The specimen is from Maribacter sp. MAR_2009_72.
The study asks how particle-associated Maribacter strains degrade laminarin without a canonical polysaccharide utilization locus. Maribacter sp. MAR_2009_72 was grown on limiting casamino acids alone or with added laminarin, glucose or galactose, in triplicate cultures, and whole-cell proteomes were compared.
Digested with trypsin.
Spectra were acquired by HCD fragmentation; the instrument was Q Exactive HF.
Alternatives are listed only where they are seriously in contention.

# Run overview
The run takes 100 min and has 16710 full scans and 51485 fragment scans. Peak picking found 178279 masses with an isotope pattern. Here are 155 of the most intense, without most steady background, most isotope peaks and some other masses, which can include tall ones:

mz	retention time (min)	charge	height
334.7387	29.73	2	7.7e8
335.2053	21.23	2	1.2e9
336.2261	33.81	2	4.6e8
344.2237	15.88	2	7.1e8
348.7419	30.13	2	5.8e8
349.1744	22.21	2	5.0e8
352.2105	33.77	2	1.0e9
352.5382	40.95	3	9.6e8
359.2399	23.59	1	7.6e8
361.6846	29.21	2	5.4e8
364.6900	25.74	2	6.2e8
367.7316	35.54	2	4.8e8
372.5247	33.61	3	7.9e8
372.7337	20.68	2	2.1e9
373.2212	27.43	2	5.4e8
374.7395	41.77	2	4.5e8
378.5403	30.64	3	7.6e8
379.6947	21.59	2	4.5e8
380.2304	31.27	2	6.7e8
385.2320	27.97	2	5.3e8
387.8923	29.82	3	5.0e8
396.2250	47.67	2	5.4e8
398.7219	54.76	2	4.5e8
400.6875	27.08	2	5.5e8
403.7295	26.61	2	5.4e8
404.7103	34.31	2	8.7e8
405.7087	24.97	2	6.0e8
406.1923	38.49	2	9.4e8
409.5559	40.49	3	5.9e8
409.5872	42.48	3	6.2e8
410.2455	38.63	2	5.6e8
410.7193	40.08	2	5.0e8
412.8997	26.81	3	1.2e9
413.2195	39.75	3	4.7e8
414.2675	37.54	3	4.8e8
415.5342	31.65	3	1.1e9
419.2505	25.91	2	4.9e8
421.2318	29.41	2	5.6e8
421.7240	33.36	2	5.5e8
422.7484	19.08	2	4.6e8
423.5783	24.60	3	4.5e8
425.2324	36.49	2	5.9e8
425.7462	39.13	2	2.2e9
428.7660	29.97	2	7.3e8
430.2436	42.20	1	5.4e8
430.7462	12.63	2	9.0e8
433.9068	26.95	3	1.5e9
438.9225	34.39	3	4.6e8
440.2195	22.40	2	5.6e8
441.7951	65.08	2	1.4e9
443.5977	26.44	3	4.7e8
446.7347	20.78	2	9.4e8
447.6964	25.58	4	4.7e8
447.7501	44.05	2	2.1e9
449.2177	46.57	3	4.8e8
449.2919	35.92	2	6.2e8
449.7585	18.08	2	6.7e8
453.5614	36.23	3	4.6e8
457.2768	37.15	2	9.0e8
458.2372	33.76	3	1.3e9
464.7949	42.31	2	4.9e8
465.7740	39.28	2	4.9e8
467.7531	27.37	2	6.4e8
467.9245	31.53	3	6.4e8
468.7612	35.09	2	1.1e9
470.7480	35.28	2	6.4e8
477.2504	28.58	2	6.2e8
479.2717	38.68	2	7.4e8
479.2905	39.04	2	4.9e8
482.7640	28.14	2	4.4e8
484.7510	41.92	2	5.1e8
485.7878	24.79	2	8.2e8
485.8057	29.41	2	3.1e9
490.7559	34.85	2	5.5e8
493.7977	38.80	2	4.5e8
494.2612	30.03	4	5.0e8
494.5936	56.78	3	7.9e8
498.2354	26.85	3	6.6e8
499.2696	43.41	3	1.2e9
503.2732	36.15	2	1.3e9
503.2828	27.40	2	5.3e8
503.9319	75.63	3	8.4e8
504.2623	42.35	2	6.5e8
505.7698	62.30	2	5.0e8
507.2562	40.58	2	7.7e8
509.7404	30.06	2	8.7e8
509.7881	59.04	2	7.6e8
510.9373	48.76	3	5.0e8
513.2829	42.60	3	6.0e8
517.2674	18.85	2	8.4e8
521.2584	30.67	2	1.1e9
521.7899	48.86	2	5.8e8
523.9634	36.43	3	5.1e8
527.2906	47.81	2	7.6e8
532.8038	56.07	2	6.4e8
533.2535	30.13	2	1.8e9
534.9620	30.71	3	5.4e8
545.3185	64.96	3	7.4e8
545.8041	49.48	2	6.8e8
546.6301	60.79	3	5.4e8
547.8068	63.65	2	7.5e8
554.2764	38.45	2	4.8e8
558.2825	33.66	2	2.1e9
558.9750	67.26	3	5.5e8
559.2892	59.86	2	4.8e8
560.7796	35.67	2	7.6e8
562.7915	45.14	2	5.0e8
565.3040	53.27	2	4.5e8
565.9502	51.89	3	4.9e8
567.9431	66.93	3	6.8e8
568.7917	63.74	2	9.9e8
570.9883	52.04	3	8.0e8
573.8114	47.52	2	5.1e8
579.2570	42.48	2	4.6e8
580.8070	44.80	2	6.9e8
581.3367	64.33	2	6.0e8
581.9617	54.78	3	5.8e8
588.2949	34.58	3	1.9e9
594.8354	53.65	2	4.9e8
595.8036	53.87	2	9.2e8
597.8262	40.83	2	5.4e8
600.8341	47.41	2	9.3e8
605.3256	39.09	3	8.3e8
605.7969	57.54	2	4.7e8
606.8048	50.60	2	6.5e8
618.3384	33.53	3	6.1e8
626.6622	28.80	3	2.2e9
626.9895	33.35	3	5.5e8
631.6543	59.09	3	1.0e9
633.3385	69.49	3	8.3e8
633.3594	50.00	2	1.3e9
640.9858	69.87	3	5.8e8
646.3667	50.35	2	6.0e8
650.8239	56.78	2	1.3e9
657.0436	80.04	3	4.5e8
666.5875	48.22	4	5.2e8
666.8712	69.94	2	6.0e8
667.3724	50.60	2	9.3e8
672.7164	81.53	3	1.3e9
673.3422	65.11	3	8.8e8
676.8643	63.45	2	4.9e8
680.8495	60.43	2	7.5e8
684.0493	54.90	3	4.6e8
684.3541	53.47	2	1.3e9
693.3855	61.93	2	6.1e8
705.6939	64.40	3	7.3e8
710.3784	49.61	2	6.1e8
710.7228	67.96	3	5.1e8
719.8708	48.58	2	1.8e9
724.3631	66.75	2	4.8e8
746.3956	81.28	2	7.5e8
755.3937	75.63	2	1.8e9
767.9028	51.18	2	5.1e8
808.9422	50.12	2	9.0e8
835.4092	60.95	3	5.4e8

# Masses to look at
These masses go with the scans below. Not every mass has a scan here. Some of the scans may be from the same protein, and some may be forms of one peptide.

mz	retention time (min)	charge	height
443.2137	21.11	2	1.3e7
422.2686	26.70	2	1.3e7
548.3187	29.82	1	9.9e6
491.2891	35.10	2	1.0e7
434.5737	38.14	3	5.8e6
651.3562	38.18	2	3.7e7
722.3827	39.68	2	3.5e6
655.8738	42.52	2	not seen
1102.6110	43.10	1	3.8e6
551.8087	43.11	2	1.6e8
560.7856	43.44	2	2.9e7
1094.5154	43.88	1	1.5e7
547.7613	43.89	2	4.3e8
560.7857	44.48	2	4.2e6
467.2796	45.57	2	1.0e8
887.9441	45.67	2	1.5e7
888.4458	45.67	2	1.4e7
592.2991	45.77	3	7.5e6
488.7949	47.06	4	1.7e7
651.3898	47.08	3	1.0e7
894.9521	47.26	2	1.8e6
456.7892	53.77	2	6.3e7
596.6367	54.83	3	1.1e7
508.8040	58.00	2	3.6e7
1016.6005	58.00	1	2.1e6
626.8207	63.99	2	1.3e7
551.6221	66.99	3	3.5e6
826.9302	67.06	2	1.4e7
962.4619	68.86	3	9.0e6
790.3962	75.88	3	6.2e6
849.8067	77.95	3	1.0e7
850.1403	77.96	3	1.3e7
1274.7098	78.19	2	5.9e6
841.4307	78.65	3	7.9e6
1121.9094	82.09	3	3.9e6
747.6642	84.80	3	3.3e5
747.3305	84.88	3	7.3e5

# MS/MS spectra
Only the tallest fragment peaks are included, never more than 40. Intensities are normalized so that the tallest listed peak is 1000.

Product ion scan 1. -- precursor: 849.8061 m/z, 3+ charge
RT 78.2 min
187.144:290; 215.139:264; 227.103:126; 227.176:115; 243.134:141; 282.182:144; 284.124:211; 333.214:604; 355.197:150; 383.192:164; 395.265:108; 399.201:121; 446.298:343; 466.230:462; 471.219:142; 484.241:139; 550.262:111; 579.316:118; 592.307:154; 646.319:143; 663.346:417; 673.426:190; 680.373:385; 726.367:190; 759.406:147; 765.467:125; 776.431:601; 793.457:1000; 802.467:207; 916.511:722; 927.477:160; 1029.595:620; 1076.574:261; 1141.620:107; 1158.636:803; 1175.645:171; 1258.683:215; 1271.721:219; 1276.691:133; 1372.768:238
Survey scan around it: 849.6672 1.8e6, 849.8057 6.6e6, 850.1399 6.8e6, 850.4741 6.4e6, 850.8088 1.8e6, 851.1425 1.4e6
What each peak is:
* 333.214 = y3
* 446.298 = y4
* 673.426 = y6
* 802.467 = y7
* 916.511 = y8
* 1029.595 = y9
* 1158.636 = y10
* 1271.721 = y11
* 1372.768 = y12
* 399.201 = b4
* 680.373 = b7
* 793.457 = b8
* 1076.574 = b11
* 1175.645 = b12
* 1276.691 = b13
* 215.139 = y4-NH3(2+)
* 1141.620 = y10-NH3
* 592.307 = b6-NH3
* 663.346 = b7-NH3
* 776.431 = b8-NH3
* 1258.683 = b13-H2O
* 765.467 = a8
* 227.103 = internal PE
* 227.176 = internal II
* 243.134 = internal IE
* 282.182 = internal PIA
* 284.124 = internal PEG
* 383.192 = internal PEGV
* 395.265 = internal PIAI
* 471.219 = internal INEN
* 484.241 = internal PEGVT
Top hit: IGNNPIAIPEGVTIEINENIISVK [0.99]

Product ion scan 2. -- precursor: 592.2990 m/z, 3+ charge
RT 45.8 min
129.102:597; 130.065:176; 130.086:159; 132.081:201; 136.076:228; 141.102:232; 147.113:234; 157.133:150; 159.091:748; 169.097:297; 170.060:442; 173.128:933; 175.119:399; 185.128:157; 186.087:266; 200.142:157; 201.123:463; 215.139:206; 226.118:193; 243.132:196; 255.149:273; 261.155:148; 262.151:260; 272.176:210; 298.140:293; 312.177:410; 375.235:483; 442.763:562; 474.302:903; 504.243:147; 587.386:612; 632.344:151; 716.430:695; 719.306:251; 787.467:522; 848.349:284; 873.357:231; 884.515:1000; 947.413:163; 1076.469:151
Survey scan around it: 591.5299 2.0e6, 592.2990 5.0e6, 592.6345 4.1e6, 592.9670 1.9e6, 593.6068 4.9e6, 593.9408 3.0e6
What each peak is:
* 175.119 = y1
* 262.151 = y2
* 375.235 = y3
* 474.302 = y4
* 587.386 = y5
* 716.430 = y6
* 787.467 = y7
* 884.515 = y8
* 442.763 = y8(2+)
* 201.123 = b2
* 873.357 = b10-H2O
* 173.128 = a2
* 141.102 = internal PA-CO
* 169.097 = internal PA
* 215.139 = internal EI-CO
* 243.132 = internal EI
* 298.140 = internal PAE
Top hit: TVTGEGSDGSPAEIVISR [0.99]

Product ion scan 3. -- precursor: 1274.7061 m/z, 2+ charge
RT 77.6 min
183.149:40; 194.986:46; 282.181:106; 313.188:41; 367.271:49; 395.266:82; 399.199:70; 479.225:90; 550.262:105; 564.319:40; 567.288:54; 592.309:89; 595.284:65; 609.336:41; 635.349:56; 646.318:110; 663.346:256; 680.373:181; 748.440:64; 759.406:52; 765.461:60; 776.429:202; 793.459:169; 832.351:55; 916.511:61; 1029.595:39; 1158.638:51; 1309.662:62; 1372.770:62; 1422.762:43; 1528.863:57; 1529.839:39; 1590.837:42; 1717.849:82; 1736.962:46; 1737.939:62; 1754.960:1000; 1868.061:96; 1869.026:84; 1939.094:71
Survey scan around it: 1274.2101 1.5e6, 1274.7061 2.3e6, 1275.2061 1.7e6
What each peak is:
* 916.511 = y8
* 1029.595 = y9
* 1158.638 = y10
* 1372.770 = y12
* 1528.863 = y14
* 1754.960 = y16
* 1939.094 = y18
* 399.199 = b4
* 609.336 = b6
* 680.373 = b7
* 793.459 = b8
* 1737.939 = y16-NH3
* 479.225 = b5-NH3
* 592.309 = b6-NH3
* 663.346 = b7-NH3
* 776.429 = b8-NH3
* 765.461 = a8
* 282.181 = internal PIA
* 395.266 = internal PIAI
Top hit: IGNNPIAIPEGVTIEINENIISVK selected as M+1 [0.90]

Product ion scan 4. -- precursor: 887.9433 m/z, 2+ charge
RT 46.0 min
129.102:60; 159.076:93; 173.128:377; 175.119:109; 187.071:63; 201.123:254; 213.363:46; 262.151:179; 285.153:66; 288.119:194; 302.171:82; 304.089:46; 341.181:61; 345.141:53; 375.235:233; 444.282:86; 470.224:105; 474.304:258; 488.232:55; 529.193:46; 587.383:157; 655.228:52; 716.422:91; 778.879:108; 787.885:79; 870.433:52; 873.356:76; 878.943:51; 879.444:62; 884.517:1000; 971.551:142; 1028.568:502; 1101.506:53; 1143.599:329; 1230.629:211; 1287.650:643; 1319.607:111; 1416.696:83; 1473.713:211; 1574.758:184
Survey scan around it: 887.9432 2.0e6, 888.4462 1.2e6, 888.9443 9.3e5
The same neutral mass as scan 2, in a different charge state and at about the same time. The peaks in common include that scan's b2, y1, y2, y3, y4, y5, y6 and y8.
What each peak is:
* 175.119 = y1
* 262.151 = y2
* 375.235 = y3
* 474.304 = y4
* 587.383 = y5
* 716.422 = y6
* 884.517 = y8
* 971.551 = y9
* 1028.568 = y10
* 1143.599 = y11
* 1230.629 = y12
* 1287.650 = y13
* 1416.696 = y14
* 1473.713 = y15
* 1574.758 = y16
* 787.885 = y16(2+)
* 201.123 = b2
* 302.171 = b3
* 488.232 = b5
* 778.879 = y16-H2O(2+)
* 341.181 = b4-H2O
* 470.224 = b5-H2O
* 873.356 = b10-H2O
* 173.128 = a2
* 878.943 = precursor-H2O(2+)
* 159.076 = internal TG
* 187.071 = internal GE
* 288.119 = internal TGE
* 345.141 = internal TGEG
* 879.444 = precursor-H2O(2+) 13C
Top hit: TVTGEGSDGSPAEIVISR [0.99]

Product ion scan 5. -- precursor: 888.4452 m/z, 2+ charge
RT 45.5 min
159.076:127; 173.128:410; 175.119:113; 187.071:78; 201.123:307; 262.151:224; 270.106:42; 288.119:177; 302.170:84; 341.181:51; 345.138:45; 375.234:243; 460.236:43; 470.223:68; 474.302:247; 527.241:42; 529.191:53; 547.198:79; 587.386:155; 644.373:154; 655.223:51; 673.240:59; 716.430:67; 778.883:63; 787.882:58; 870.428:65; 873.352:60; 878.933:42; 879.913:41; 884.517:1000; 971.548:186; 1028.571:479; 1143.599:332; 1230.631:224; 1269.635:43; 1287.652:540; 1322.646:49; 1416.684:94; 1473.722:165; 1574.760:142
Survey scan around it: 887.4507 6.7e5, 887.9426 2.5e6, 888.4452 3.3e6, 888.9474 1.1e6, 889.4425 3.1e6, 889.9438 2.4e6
What each peak is:
* 175.119 = y1
* 262.151 = y2
* 375.234 = y3
* 474.302 = y4
* 587.386 = y5
* 716.430 = y6
* 884.517 = y8
* 971.548 = y9
* 1028.571 = y10
* 1143.599 = y11
* 1230.631 = y12
* 1287.652 = y13
* 1416.684 = y14
* 1473.722 = y15
* 1574.760 = y16
* 787.882 = y16(2+)
* 201.123 = b2
* 302.170 = b3
* 1269.635 = y13-H2O
* 778.883 = y16-H2O(2+)
* 341.181 = b4-H2O
* 470.223 = b5-H2O
* 527.241 = b6-H2O
* 873.352 = b10-H2O
* 173.128 = a2
* 878.933 = precursor-H2O(2+)
* 159.076 = internal TG
* 187.071 = internal GE
* 270.106 = internal TGE-H2O
* 288.119 = internal TGE
* 345.138 = internal TGEG
Top hit: TVTGEGSDGSPAEIVISR selected as M+1 [0.99]

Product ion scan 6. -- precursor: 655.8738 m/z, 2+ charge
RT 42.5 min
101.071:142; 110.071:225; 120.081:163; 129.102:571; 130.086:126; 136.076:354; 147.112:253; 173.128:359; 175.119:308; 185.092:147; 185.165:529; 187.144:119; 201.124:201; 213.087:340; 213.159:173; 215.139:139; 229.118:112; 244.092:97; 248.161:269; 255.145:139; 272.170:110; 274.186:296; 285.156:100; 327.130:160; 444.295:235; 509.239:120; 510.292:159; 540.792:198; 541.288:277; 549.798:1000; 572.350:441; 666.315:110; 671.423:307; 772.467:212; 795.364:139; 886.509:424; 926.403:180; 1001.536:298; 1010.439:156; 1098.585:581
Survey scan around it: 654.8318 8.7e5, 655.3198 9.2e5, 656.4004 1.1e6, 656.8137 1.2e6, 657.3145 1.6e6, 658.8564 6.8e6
What each peak is:
* 175.119 = y1
* 274.186 = y2
* 444.295 = y4
* 572.350 = y5
* 671.423 = y6
* 772.467 = y7
* 886.509 = y8
* 1001.536 = y9
* 1098.585 = y10
* 549.798 = y10(2+)
* 213.159 = b2
* 540.792 = y10-H2O(2+)
* 541.288 = y10-NH3(2+)
* 185.165 = a2
* 173.128 = internal TV-CO
* 185.092 = internal PD-CO
* 201.124 = internal TV
* 213.087 = internal PD
* 285.156 = internal VQG
* 327.130 = internal PDN
* 101.071 = imm. Q
Top hit: VLPDNTVQGIVR [0.99]

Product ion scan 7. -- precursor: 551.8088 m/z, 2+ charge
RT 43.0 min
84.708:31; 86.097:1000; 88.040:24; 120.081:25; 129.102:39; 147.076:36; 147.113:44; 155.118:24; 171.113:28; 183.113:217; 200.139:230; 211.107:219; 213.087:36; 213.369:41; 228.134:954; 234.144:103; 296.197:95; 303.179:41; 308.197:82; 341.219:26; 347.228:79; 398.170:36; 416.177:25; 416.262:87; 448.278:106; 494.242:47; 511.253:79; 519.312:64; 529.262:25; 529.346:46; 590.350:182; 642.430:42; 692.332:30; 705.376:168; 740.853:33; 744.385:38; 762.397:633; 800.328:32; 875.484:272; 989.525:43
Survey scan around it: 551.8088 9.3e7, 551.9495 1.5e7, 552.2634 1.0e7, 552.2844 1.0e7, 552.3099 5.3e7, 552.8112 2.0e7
What each peak is:
* 147.113 = y1
* 234.144 = y2
* 347.228 = y3
* 448.278 = y4
* 519.312 = y5
* 590.350 = y6
* 705.376 = y7
* 762.397 = y8
* 875.484 = y9
* 989.525 = y10
* 228.134 = b2
* 341.219 = b3
* 129.102 = y1-H2O
* 744.385 = y8-H2O
* 211.107 = b2-NH3
* 200.139 = a2
* 171.113 = internal IG
* 86.097 = imm. L/I
* 88.040 = imm. D
Top hit: LNIGDAATLSK [0.99]

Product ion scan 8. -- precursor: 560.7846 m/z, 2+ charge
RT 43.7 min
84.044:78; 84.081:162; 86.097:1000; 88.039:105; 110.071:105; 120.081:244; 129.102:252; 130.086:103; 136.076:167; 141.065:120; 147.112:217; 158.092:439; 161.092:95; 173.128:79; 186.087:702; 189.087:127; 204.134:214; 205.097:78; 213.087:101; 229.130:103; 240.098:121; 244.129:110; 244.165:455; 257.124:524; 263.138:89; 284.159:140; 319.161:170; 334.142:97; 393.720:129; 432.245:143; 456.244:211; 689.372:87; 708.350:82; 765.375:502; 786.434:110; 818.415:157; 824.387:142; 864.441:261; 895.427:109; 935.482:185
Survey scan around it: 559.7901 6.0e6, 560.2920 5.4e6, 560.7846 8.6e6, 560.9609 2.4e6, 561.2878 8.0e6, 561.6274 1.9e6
What each peak is:
* 147.112 = y1
* 204.134 = y2
* 319.161 = y3
* 432.245 = y4
* 708.350 = y6
* 765.375 = y7
* 864.441 = y8
* 935.482 = y9
* 186.087 = b2
* 257.124 = b3
* 129.102 = y1-H2O
* 130.086 = y1-NH3
* 240.098 = b3-NH3
* 158.092 = a2
* 229.130 = a3
* 205.097 = internal GF
* 84.044 = imm. E-H2O
* 84.081 = imm. K-NH3
* 86.097 = imm. L/I
* 88.039 = imm. D
* 120.081 = imm. F
Top hit: NAAVGFEIDGK [0.99]

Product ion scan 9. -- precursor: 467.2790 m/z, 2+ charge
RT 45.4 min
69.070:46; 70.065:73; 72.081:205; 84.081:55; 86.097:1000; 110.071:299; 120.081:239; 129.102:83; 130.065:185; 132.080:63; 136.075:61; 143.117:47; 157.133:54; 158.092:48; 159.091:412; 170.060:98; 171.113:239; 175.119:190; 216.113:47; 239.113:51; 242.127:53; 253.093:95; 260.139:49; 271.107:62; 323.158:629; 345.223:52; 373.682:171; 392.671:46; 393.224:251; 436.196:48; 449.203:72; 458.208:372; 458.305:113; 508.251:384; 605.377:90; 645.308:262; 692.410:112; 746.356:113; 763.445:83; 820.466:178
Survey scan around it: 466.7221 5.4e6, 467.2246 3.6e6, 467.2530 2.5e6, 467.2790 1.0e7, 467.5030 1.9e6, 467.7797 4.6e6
What each peak is:
* 175.119 = y1
* 345.223 = y3
* 458.305 = y4
* 605.377 = y5
* 692.410 = y6
* 763.445 = y7
* 820.466 = y8
* 171.113 = b2
* 158.092 = y1-NH3
* 143.117 = a2
* 72.081 = imm. V
* 86.097 = imm. L/I
* 120.081 = imm. F
Top hit: IGASFLVAR [0.99]

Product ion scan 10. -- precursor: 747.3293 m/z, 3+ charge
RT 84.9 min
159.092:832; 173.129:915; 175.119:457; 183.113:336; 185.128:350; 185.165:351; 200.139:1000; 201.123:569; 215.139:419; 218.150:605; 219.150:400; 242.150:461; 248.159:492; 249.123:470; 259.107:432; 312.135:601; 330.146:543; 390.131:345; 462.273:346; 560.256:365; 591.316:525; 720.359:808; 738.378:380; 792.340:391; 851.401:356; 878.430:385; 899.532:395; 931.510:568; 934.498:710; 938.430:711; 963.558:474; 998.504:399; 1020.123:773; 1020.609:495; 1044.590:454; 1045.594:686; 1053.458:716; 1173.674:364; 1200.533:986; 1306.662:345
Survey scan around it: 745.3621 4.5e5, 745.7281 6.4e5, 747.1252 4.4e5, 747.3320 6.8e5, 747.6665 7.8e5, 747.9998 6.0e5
What each peak is:
* 218.150 = y2
* 462.273 = y4
* 591.316 = y5
* 720.359 = y6
* 851.401 = y7
* 938.430 = y8
* 1053.458 = y9
* 1200.533 = y10
* 200.139 = y2-H2O
* 201.123 = y2-NH3
* 259.107 = b2-H2O
* 792.340 = b7-H2O
* 249.123 = a2
* 312.135 = internal PMT-H2O
* 330.146 = internal PMT
* 390.131 = internal MEE
* 560.256 = internal PMTMV
Top hit: EFGFPMTMVFDSMEEMIAK [0.90]

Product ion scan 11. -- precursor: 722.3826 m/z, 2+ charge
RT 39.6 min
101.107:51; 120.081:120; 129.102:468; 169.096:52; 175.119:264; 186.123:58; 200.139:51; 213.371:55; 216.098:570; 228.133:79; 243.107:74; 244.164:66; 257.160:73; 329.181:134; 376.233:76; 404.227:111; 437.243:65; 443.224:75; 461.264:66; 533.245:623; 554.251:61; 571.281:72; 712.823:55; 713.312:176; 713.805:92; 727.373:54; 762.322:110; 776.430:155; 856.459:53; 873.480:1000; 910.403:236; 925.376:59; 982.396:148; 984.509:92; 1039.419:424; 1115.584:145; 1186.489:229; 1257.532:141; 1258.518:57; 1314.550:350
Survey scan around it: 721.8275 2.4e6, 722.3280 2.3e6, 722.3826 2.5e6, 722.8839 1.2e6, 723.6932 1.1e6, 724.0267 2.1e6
What each peak is:
* 461.264 = y4
* 776.430 = y7
* 873.480 = y8
* 437.243 = y8(2+)
* 1115.584 = y10
* 216.098 = b2
* 329.181 = b3
* 443.224 = b4
* 571.281 = b5
* 129.102 = y1-H2O
* 856.459 = y8-NH3
* 984.509 = y9-NH3
* 554.251 = b5-NH3
* 101.107 = imm. K
* 120.081 = imm. F
Top hit: TNINQPPFASNIK [0.99]
Looks chimeric with: KGAFGGYNDWGDR [z=2] - y1 175.119, b2 186.123, b3 257.160, b4 404.227, y4 533.245, b9 910.403, y7 925.376, y8 982.396, y9 1039.419, y10 1186.489, y11 1257.532, y12 1314.550

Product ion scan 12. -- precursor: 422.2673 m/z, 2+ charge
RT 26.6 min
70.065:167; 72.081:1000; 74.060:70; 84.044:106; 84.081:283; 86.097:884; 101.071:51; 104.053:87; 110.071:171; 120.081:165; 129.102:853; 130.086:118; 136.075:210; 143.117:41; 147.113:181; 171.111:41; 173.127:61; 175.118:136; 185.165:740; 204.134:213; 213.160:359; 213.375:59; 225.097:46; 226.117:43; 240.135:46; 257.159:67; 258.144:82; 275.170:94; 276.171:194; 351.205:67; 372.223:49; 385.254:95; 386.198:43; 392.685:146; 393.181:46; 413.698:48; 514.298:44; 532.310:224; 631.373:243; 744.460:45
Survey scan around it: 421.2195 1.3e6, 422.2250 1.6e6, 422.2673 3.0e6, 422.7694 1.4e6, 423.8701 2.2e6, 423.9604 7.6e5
What each peak is:
* 147.113 = y1
* 275.170 = y2
* 532.310 = y5
* 631.373 = y6
* 744.460 = y7
* 213.160 = b2
* 129.102 = y1-H2O
* 130.086 = y1-NH3
* 257.159 = y2-H2O
* 258.144 = y2-NH3
* 514.298 = y5-H2O
* 185.165 = a2
* 143.117 = internal GI-CO
* 171.111 = internal GI
* 72.081 = imm. V
* 84.044 = imm. Q-NH3
* 84.081 = imm. K-NH3
* 86.097 = imm. L/I
* 101.071 = imm. Q
Top hit: VLVSGIQK [0.99]

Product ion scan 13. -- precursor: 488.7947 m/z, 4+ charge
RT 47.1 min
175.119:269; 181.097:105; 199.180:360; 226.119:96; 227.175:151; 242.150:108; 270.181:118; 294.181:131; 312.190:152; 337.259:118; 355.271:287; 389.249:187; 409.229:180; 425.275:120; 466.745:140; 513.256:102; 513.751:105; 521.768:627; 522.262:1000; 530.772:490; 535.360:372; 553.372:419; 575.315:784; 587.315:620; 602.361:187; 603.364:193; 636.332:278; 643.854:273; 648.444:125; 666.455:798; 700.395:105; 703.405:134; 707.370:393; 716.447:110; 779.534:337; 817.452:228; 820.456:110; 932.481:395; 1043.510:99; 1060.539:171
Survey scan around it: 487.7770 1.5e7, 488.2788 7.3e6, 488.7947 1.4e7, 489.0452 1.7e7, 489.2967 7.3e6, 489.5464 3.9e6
What each peak is:
* 175.119 = y1
* 389.249 = y3
* 575.315 = y5
* 703.405 = y6
* 817.452 = y7
* 409.229 = y7(2+)
* 932.481 = y8
* 466.745 = y8(2+)
* 1060.539 = y9
* 530.772 = y9(2+)
* 587.315 = y10(2+)
* 643.854 = y11(2+)
* 700.395 = y12(2+)
* 355.271 = b3
* 553.372 = b5
* 666.455 = b6
* 779.534 = b7
* 1043.510 = y9-NH3
* 521.768 = y9-H2O(2+)
* 522.262 = y9-NH3(2+)
* 337.259 = b3-H2O
* 535.360 = b5-H2O
* 648.444 = b6-H2O
* 199.180 = internal LI-CO
* 227.175 = internal LI
* 242.150 = internal IQ
* 294.181 = internal IPT-H2O
* 312.190 = internal IPT
* 425.275 = internal LIPT
Top hit: KLIPTLLIQDNKGETLR [0.99]

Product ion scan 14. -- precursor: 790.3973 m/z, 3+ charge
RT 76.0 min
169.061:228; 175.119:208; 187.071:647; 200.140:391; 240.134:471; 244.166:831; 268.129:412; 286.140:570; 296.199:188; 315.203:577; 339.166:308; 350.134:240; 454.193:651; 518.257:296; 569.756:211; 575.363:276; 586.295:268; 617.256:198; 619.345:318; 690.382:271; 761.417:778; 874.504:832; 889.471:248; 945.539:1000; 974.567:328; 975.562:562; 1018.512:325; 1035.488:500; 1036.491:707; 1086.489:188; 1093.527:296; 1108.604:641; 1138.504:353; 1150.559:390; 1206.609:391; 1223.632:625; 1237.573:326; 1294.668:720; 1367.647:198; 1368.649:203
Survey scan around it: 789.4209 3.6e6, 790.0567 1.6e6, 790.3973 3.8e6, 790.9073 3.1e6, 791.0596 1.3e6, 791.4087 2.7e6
What each peak is:
* 619.345 = y6
* 889.471 = y9
* 1018.512 = y10
* 1138.504 = b10
* 569.756 = b10(2+)
* 1237.573 = b11
Top hit: FGEAKDLFDDVIENGVTSNGLK selected as M+1 [0.60]

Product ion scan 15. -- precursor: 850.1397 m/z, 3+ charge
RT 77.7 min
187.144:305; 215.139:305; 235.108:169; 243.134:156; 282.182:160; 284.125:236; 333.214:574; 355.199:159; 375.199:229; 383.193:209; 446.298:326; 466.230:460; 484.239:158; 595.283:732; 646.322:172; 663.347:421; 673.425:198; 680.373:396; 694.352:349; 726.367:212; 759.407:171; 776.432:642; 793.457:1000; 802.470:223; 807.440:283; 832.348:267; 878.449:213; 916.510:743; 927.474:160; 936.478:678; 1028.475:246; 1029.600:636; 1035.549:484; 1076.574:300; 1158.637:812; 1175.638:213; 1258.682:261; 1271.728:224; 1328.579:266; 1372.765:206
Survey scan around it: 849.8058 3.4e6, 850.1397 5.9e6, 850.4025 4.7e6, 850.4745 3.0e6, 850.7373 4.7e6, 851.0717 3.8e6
What each peak is:
* 333.214 = y3
* 446.298 = y4
* 673.425 = y6
* 802.470 = y7
* 916.510 = y8
* 1029.600 = y9
* 1158.637 = y10
* 1271.728 = y11
* 1372.765 = y12
* 680.373 = b7
* 793.457 = b8
* 1076.574 = b11
* 1175.638 = b12
* 215.139 = y4-NH3(2+)
* 663.347 = b7-NH3
* 776.432 = b8-NH3
* 1258.682 = b13-H2O
* 243.134 = internal IE
* 282.182 = internal PIA
* 284.125 = internal PEG
* 383.193 = internal PEGV
* 484.239 = internal PEGVT
Top hit: IGNNPIAIPEGVTIEINENIISVK selected as M+1 [0.99]

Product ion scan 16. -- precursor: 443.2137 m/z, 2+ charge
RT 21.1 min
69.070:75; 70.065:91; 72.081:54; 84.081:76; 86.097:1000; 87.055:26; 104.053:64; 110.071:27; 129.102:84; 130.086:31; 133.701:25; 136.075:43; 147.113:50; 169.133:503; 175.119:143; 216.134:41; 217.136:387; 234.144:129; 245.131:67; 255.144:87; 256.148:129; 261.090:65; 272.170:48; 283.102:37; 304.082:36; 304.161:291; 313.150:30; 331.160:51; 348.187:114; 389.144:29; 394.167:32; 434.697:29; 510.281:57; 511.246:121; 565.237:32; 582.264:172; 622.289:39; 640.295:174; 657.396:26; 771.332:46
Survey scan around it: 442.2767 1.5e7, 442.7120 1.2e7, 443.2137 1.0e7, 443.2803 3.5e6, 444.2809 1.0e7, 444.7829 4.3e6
What each peak is:
* 147.113 = y1
* 234.144 = y2
* 348.187 = y3
* 511.246 = y4
* 640.295 = y5
* 771.332 = y6
* 245.131 = b2
* 129.102 = y1-H2O
* 130.086 = y1-NH3
* 216.134 = y2-H2O
* 331.160 = y3-NH3
* 622.289 = y5-H2O
* 217.136 = a2
* 261.090 = internal ME
* 84.081 = imm. K-NH3
* 86.097 = imm. L/I
* 87.055 = imm. N
* 104.053 = imm. M
* 136.075 = imm. Y
Top hit: IMEYNSK selected as M+1 [0.99]

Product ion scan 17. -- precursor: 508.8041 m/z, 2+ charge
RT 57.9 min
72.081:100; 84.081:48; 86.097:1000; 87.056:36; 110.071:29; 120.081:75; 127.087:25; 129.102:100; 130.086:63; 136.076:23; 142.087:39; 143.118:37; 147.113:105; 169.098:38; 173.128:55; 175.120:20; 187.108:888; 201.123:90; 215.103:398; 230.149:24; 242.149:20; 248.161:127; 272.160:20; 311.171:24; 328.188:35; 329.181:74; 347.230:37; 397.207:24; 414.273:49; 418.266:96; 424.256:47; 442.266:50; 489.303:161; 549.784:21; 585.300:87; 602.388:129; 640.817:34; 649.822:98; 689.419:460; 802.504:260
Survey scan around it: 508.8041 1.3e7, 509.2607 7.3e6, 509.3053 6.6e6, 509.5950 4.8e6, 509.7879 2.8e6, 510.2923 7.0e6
What each peak is:
* 147.113 = y1
* 248.161 = y2
* 418.266 = y4
* 489.303 = y5
* 602.388 = y6
* 689.419 = y7
* 802.504 = y8
* 215.103 = b2
* 328.188 = b3
* 129.102 = y1-H2O
* 130.086 = y1-NH3
* 230.149 = y2-H2O
* 397.207 = b4-H2O
* 187.108 = a2
* 173.128 = internal IS-CO
* 201.123 = internal IS
* 242.149 = internal LAG
* 272.160 = internal SLA
* 329.181 = internal SLAG
* 72.081 = imm. V
* 84.081 = imm. K-NH3
* 86.097 = imm. L/I
Top hit: DVISLAGITK [0.99]
Source protein: Transcriptional regulator MraZ (mraZ, A0A1H4JG36, Maribacter dokdonensis)

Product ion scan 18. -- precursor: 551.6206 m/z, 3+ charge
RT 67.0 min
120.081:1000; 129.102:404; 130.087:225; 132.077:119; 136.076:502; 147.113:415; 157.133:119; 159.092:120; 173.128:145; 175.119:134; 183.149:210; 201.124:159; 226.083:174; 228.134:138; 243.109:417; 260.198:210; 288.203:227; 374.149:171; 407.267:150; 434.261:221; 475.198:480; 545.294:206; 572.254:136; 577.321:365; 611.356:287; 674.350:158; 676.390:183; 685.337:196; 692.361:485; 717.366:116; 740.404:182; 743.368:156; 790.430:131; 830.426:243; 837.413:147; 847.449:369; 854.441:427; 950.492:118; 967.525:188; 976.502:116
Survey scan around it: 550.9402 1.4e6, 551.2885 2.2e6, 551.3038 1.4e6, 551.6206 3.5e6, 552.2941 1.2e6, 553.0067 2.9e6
What each peak is:
* 147.113 = y1
* 260.198 = y2
* 407.267 = y3
* 611.356 = y5
* 740.404 = y6
* 854.441 = y7
* 967.525 = y8
* 243.109 = b2
* 374.149 = b3
* 475.198 = b4
* 572.254 = b5
* 685.337 = b6
* 129.102 = y1-H2O
* 130.087 = y1-NH3
* 837.413 = y7-NH3
* 950.492 = y8-NH3
* 226.083 = b2-NH3
* 228.134 = internal LN
* 120.081 = imm. F
Top hit: NQMTPILNEGFFIK selected as M+1 [0.99]
Source protein: Transcriptional regulator MraZ (mraZ, A0A1H4JG36, Maribacter dokdonensis)

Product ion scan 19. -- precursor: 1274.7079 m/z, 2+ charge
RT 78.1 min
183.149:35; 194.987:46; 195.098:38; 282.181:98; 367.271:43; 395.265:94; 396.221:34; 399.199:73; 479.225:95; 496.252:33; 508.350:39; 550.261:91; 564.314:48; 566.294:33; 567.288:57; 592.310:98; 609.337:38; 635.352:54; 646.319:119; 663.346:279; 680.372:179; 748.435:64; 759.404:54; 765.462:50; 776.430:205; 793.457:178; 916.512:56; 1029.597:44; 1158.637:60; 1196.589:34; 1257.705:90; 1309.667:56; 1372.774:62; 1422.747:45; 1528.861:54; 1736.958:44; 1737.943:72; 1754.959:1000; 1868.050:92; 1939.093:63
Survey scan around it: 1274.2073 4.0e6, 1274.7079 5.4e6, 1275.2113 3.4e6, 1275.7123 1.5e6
What each peak is:
* 916.512 = y8
* 1029.597 = y9
* 1158.637 = y10
* 1372.774 = y12
* 1528.861 = y14
* 1754.959 = y16
* 1868.050 = y17
* 1939.093 = y18
* 399.199 = b4
* 496.252 = b5
* 609.337 = b6
* 680.372 = b7
* 793.457 = b8
* 1736.958 = y16-H2O
* 1737.943 = y16-NH3
* 479.225 = b5-NH3
* 592.310 = b6-NH3
* 663.346 = b7-NH3
* 776.430 = b8-NH3
* 765.462 = a8
* 282.181 = internal PIA
* 395.265 = internal PIAI
Top hit: IGNNPIAIPEGVTIEINENIISVK selected as M+1 [0.90]

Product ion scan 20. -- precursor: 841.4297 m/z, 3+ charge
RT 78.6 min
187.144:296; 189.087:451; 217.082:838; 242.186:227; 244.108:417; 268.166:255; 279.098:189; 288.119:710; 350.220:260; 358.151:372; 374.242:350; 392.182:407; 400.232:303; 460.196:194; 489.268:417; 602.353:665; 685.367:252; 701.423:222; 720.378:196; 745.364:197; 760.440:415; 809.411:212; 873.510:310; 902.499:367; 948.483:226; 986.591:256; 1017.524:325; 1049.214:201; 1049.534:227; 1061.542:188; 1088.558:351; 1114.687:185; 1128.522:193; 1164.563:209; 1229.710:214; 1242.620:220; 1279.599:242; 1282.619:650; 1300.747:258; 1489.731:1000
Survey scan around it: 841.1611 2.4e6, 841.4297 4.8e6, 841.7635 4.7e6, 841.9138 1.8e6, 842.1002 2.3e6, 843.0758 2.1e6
What each peak is:
* 720.378 = y6
* 948.483 = y8
* 1164.563 = y10
* 1279.599 = y11
* 1489.731 = y13
* 745.364 = y13(2+)
* 809.411 = y14(2+)
* 1061.542 = y18(2+)
* 217.082 = b2
* 288.119 = b3
* 189.087 = a2
* 392.182 = internal LDY
Top hit: SEALDYLLKPIDTDDLEETITK [0.90]

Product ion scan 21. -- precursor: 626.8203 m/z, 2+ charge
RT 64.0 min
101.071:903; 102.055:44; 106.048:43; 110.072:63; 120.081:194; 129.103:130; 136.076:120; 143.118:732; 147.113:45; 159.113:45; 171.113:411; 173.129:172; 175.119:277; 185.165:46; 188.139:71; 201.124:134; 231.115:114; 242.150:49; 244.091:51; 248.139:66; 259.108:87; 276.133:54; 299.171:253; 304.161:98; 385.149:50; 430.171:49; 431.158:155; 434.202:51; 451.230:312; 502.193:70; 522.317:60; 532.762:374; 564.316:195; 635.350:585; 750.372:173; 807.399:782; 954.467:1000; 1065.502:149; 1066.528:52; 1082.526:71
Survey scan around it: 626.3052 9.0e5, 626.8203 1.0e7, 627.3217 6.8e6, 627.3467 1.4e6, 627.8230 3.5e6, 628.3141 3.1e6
What each peak is:
* 175.119 = y1
* 304.161 = y2
* 451.230 = y3
* 564.316 = y4
* 635.350 = y5
* 750.372 = y6
* 807.399 = y7
* 954.467 = y8
* 1082.526 = y9
* 171.113 = b2
* 299.171 = b3
* 434.202 = y3-NH3
* 1065.502 = y9-NH3
* 532.762 = y9-H2O(2+)
* 143.118 = a2
* 242.150 = internal LQ
* 244.091 = internal GDA
* 248.139 = internal QF-CO
* 276.133 = internal QF
* 101.071 = imm. Q
* 102.055 = imm. E
* 120.081 = imm. F
Top hit: GLQFGDALFER [0.99]

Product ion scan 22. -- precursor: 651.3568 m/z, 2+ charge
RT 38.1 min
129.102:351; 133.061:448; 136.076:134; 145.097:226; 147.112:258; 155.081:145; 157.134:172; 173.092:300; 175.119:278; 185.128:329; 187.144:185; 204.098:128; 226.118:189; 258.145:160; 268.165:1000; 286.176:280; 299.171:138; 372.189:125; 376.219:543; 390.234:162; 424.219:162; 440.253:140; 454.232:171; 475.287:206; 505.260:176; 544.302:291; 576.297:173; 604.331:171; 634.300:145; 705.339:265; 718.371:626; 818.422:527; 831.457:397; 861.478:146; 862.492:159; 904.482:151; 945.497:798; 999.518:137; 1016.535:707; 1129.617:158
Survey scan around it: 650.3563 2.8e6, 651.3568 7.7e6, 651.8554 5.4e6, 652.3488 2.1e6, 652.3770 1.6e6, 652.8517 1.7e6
What each peak is:
* 147.112 = y1
* 376.219 = y3
* 475.287 = y4
* 604.331 = y5
* 718.371 = y6
* 831.457 = y7
* 945.497 = y8
* 1016.535 = y9
* 1129.617 = y10
* 173.092 = b2
* 286.176 = b3
* 129.102 = y1-H2O
* 258.145 = y2-NH3
* 999.518 = y9-NH3
* 155.081 = b2-H2O
* 268.165 = b3-H2O
* 454.232 = b5-NH3
* 145.097 = a2
* 157.134 = internal LA-CO
* 185.128 = internal LA
* 299.171 = internal LAN
Top hit: ATLANLNEVTQK [0.99]

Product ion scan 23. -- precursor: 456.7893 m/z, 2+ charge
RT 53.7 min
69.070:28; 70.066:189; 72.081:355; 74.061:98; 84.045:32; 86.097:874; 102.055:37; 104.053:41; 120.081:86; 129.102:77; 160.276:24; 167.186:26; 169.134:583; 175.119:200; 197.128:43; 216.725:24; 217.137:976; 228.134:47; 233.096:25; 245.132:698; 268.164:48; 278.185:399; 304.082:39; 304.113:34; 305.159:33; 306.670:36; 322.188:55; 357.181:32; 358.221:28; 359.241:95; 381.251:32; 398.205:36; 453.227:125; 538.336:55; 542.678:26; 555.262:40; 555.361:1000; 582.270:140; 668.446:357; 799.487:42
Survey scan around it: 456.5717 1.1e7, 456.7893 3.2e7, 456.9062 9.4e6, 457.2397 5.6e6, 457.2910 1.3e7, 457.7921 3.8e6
What each peak is:
* 175.119 = y1
* 359.241 = y3
* 555.361 = y5
* 278.185 = y5(2+)
* 668.446 = y6
* 799.487 = y7
* 245.132 = b2
* 538.336 = y5-NH3
* 217.137 = a2
* 169.134 = internal PV-CO
* 197.128 = internal PV
* 268.164 = internal PVA
* 381.251 = internal LPVA
* 70.066 = imm. P
* 72.081 = imm. V
* 86.097 = imm. L/I
* 104.053 = imm. M
Top hit: IMLPVALR [0.99]
Source protein: Transcriptional regulator MraZ (mraZ, A0A1H4JG36, Maribacter dokdonensis)

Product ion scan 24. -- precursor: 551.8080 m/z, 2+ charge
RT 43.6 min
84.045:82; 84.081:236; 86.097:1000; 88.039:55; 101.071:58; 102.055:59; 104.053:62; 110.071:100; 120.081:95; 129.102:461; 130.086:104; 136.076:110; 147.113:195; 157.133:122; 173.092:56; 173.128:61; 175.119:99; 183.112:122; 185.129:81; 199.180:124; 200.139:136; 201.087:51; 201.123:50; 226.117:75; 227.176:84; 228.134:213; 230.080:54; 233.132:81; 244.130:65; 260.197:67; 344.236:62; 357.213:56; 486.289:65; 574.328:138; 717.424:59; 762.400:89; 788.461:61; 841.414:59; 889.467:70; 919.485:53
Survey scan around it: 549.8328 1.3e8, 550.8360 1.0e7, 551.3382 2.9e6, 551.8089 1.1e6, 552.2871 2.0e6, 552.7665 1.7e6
The same precursor as scan 7. The peaks in common include that scan's b2, y1 and y8.
What each peak is:
* 147.113 = y1
* 762.400 = y8
* 228.134 = b2
* 129.102 = y1-H2O
* 130.086 = y1-NH3
* 200.139 = a2
* 226.117 = internal AAT-H2O
* 244.130 = internal AAT
* 357.213 = internal AATL
* 84.081 = imm. K-NH3
* 86.097 = imm. L/I
* 88.039 = imm. D
Top hit: LNIGDAATLSK [0.90]

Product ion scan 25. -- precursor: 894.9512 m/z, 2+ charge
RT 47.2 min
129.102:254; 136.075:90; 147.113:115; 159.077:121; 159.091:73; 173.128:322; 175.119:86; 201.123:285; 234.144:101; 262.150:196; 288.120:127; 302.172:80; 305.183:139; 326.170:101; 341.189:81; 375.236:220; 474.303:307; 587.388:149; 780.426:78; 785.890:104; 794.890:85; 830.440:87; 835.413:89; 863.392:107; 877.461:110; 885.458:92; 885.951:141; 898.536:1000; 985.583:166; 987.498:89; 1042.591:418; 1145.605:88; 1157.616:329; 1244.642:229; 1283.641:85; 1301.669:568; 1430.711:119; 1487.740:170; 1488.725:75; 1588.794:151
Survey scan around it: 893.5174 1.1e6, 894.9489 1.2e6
Compared with scan 2, the neutral mass is about 14.01 Da heavier. Recurring here: that scan's b2, y1, y2, y3, y4 and y5. Moved by the same mass: that scan's y8 to 898.536.
What each peak is:
* 175.119 = y1
* 262.150 = y2
* 375.236 = y3
* 474.303 = y4
* 587.388 = y5
* 898.536 = y8
* 1042.591 = y10
* 1157.616 = y11
* 1244.642 = y12
* 1301.669 = y13
* 1430.711 = y14
* 1487.740 = y15
* 1588.794 = y16
* 794.890 = y16(2+)
* 201.123 = b2
* 302.172 = b3
* 785.890 = y16-H2O(2+)
* 173.128 = a2
* 885.951 = precursor-H2O(2+)
* 159.077 = internal TG
* 288.120 = internal TGE
Top hit: TVTGEGSDGSPAE[Methyl]IVISR [0.85]

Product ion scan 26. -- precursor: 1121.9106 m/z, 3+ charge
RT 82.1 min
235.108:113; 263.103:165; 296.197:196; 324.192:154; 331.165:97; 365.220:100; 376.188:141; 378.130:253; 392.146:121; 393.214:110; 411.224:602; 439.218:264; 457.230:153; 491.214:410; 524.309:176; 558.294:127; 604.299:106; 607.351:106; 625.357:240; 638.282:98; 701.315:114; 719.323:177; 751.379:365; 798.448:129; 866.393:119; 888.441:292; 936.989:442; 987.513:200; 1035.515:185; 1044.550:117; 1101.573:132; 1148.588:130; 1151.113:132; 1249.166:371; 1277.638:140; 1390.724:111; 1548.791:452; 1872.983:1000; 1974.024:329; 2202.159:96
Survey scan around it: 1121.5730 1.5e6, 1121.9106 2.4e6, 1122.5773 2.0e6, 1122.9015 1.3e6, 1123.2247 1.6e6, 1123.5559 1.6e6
What each peak is:
* 365.220 = y3
* 751.379 = y7
* 888.441 = y8
* 1035.515 = y9
* 1148.588 = y10
* 1277.638 = y11
* 1390.724 = y12
* 1548.791 = y14
* 1872.983 = y17
* 936.989 = y17(2+)
* 1974.024 = y18
* 987.513 = y18(2+)
* 2202.159 = y20
* 1101.573 = y20(2+)
* 1151.113 = y21(2+)
* 1249.166 = y23(2+)
* 457.230 = b4
* 604.299 = b5
* 719.323 = b6
* 866.393 = b7
* 324.192 = b3-H2O
* 439.218 = b4-H2O
* 701.315 = b6-H2O
* 235.108 = internal DF-CO
* 263.103 = internal DF
* 296.197 = internal PVV
* 376.188 = internal LDF
* 378.130 = internal DFD
* 411.224 = internal PVVD
* 491.214 = internal LDFD
* 524.309 = internal PVVDI
* 625.357 = internal PVVDIT
Top hit: EVLDFDFPVVDITPNIGTLELFHGPTMAFK selected as M+1 [0.99]

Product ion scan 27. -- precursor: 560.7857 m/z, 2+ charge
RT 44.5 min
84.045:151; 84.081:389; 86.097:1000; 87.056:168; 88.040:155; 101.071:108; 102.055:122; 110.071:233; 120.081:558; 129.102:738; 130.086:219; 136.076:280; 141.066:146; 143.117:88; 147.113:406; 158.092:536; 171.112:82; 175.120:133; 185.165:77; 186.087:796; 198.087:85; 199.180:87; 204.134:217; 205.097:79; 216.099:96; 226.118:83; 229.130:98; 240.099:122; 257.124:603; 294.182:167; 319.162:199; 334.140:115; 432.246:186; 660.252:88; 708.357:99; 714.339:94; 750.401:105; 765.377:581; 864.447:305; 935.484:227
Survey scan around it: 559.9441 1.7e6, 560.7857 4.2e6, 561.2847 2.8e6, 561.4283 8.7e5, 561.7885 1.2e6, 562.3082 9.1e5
The same precursor as scan 8. The peaks in common include that scan's y1, y2, y3, y4, y6, y7, y8 and y9.
What each peak is:
* 147.113 = y1
* 204.134 = y2
* 319.162 = y3
* 432.246 = y4
* 708.357 = y6
* 765.377 = y7
* 864.447 = y8
* 935.484 = y9
* 186.087 = b2
* 257.124 = b3
* 129.102 = y1-H2O
* 130.086 = y1-NH3
* 240.099 = b3-NH3
* 87.056 = a1
* 158.092 = a2
* 229.130 = a3
* 143.117 = internal AV-CO
* 171.112 = internal AV
* 205.097 = internal GF
* 334.140 = internal GFE
* 84.045 = imm. E-H2O
* 84.081 = imm. K-NH3
* 86.097 = imm. L/I
* 88.040 = imm. D
* 102.055 = imm. E
* 120.081 = imm. F
Top hit: NAAVGFEIDGK [0.99]

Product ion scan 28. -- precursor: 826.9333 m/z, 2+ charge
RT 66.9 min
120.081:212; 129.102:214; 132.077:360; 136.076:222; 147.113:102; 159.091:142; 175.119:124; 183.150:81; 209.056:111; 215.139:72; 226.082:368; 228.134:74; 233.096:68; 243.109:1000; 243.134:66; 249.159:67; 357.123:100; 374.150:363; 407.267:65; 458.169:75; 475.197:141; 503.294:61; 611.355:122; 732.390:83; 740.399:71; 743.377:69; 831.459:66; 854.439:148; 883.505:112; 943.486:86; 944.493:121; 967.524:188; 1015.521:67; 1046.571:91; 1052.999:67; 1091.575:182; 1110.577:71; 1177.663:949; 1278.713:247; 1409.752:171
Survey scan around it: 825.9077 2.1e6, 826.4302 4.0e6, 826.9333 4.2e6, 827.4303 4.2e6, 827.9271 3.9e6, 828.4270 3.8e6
What each peak is:
* 147.113 = y1
* 407.267 = y3
* 611.355 = y5
* 740.399 = y6
* 854.439 = y7
* 967.524 = y8
* 1177.663 = y10
* 1278.713 = y11
* 1409.752 = y12
* 243.109 = b2
* 374.150 = b3
* 475.197 = b4
* 129.102 = y1-H2O
* 226.082 = b2-NH3
* 357.123 = b3-NH3
* 458.169 = b4-NH3
* 228.134 = internal LN
* 233.096 = internal MT
* 120.081 = imm. F
Top hit: NQMTPILNEGFFIK selected as M+1 [0.99]
Source protein: Transcriptional regulator MraZ (mraZ, A0A1H4JG36, Maribacter dokdonensis)

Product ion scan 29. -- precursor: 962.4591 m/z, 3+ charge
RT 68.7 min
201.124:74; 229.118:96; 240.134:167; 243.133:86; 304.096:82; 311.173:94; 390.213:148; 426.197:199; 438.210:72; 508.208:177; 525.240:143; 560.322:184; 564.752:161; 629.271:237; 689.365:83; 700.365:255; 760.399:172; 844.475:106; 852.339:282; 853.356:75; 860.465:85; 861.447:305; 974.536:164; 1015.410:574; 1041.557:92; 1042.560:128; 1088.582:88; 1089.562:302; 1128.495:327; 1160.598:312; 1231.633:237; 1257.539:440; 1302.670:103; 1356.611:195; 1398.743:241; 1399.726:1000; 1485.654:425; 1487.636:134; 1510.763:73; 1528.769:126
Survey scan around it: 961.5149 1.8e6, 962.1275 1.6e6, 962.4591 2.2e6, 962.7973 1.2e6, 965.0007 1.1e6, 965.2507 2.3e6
What each peak is: no assignments
Top hit: unknown

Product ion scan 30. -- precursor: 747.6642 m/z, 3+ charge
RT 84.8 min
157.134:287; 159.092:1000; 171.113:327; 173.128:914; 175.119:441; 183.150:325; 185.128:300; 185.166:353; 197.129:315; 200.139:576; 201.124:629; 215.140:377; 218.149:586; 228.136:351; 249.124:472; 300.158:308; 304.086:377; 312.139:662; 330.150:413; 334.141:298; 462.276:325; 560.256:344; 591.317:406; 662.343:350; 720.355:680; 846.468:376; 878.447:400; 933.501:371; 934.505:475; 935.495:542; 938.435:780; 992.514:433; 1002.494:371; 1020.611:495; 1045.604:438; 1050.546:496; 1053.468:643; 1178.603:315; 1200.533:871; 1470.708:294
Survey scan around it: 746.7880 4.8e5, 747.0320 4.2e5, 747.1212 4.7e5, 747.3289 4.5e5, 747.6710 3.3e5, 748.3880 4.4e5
What each peak is:
* 218.149 = y2
* 462.276 = y4
* 591.317 = y5
* 720.355 = y6
* 938.435 = y8
* 1053.468 = y9
* 1200.533 = y10
* 334.141 = b3
* 200.139 = y2-H2O
* 201.124 = y2-NH3
* 560.256 = b5-H2O
* 249.124 = a2
* 312.139 = internal PMT-H2O
* 330.150 = internal PMT
Top hit: EFGFPMTMVFDSMEEMIAK selected as M+1 [0.90]

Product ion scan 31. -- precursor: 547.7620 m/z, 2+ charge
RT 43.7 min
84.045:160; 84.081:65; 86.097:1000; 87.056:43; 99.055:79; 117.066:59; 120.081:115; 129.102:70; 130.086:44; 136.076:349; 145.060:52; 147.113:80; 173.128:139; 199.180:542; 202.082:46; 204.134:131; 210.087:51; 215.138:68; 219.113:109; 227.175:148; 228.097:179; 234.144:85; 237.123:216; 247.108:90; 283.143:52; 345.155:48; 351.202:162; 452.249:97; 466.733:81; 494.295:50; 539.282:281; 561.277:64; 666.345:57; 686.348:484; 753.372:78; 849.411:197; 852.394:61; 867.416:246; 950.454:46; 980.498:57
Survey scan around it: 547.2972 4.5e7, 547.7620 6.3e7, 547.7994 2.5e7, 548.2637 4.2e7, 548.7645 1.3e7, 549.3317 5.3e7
What each peak is:
* 147.113 = y1
* 204.134 = y2
* 351.202 = y3
* 452.249 = y4
* 539.282 = y5
* 686.348 = y6
* 849.411 = y7
* 950.454 = y8
* 145.060 = b2
* 129.102 = y1-H2O
* 130.086 = y1-NH3
* 466.733 = y8-H2O(2+)
* 228.097 = b3-H2O
* 117.066 = a2
* 84.081 = imm. K-NH3
* 120.081 = imm. F
* 136.076 = imm. Y
Top hit: GSTYFSTFGK [0.99]

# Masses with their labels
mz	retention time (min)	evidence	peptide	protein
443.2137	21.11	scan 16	IMEYNSK selected as M+1	-
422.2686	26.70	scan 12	VLVSGIQK	-
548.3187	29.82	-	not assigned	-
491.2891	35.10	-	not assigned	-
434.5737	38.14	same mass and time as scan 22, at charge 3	ATLANLNEVTQK	-
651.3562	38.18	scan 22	ATLANLNEVTQK	-
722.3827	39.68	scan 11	TNINQPPFASNIK	-
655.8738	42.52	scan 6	VLPDNTVQGIVR	-
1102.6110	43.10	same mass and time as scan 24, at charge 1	LNIGDAATLSK	-
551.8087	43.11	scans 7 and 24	LNIGDAATLSK	-
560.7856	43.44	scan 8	NAAVGFEIDGK	-
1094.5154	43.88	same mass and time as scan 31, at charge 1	GSTYFSTFGK	-
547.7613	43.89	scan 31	GSTYFSTFGK	-
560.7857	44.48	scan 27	NAAVGFEIDGK	-
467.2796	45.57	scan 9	IGASFLVAR	-
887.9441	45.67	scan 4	TVTGEGSDGSPAEIVISR	-
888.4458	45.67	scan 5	TVTGEGSDGSPAEIVISR selected as M+1	-
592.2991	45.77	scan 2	TVTGEGSDGSPAEIVISR	-
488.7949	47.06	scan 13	KLIPTLLIQDNKGETLR	-
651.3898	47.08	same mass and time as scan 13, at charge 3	KLIPTLLIQDNKGETLR	-
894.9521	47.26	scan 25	TVTGEGSDGSPAE[Methyl]IVISR	-
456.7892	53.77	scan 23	IMLPVALR	mraZ
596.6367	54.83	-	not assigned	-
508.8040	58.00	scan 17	DVISLAGITK	mraZ
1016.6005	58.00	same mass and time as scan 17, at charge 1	DVISLAGITK	mraZ
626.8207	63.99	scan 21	GLQFGDALFER	-
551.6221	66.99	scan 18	NQMTPILNEGFFIK selected as M+1	mraZ
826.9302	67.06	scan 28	NQMTPILNEGFFIK selected as M+1	mraZ
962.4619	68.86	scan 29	not assigned	-
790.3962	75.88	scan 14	FGEAKDLFDDVIENGVTSNGLK selected as M+1 (uncertain)	-
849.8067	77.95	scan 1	IGNNPIAIPEGVTIEINENIISVK	-
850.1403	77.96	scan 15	IGNNPIAIPEGVTIEINENIISVK selected as M+1	-
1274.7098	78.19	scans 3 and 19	IGNNPIAIPEGVTIEINENIISVK selected as M+1	-
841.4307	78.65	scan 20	SEALDYLLKPIDTDDLEETITK	-
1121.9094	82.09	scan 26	EVLDFDFPVVDITPNIGTLELFHGPTMAFK selected as M+1	-
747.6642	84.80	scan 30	EFGFPMTMVFDSMEEMIAK selected as M+1	-
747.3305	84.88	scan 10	EFGFPMTMVFDSMEEMIAK	-

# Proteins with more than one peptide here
- Scans 17, 18, 23 and 28: 3 peptides of Transcriptional regulator MraZ (mraZ, A0A1H4JG36, Maribacter dokdonensis). These scans cover residues 19-40 and 100-109 of its 157 residues.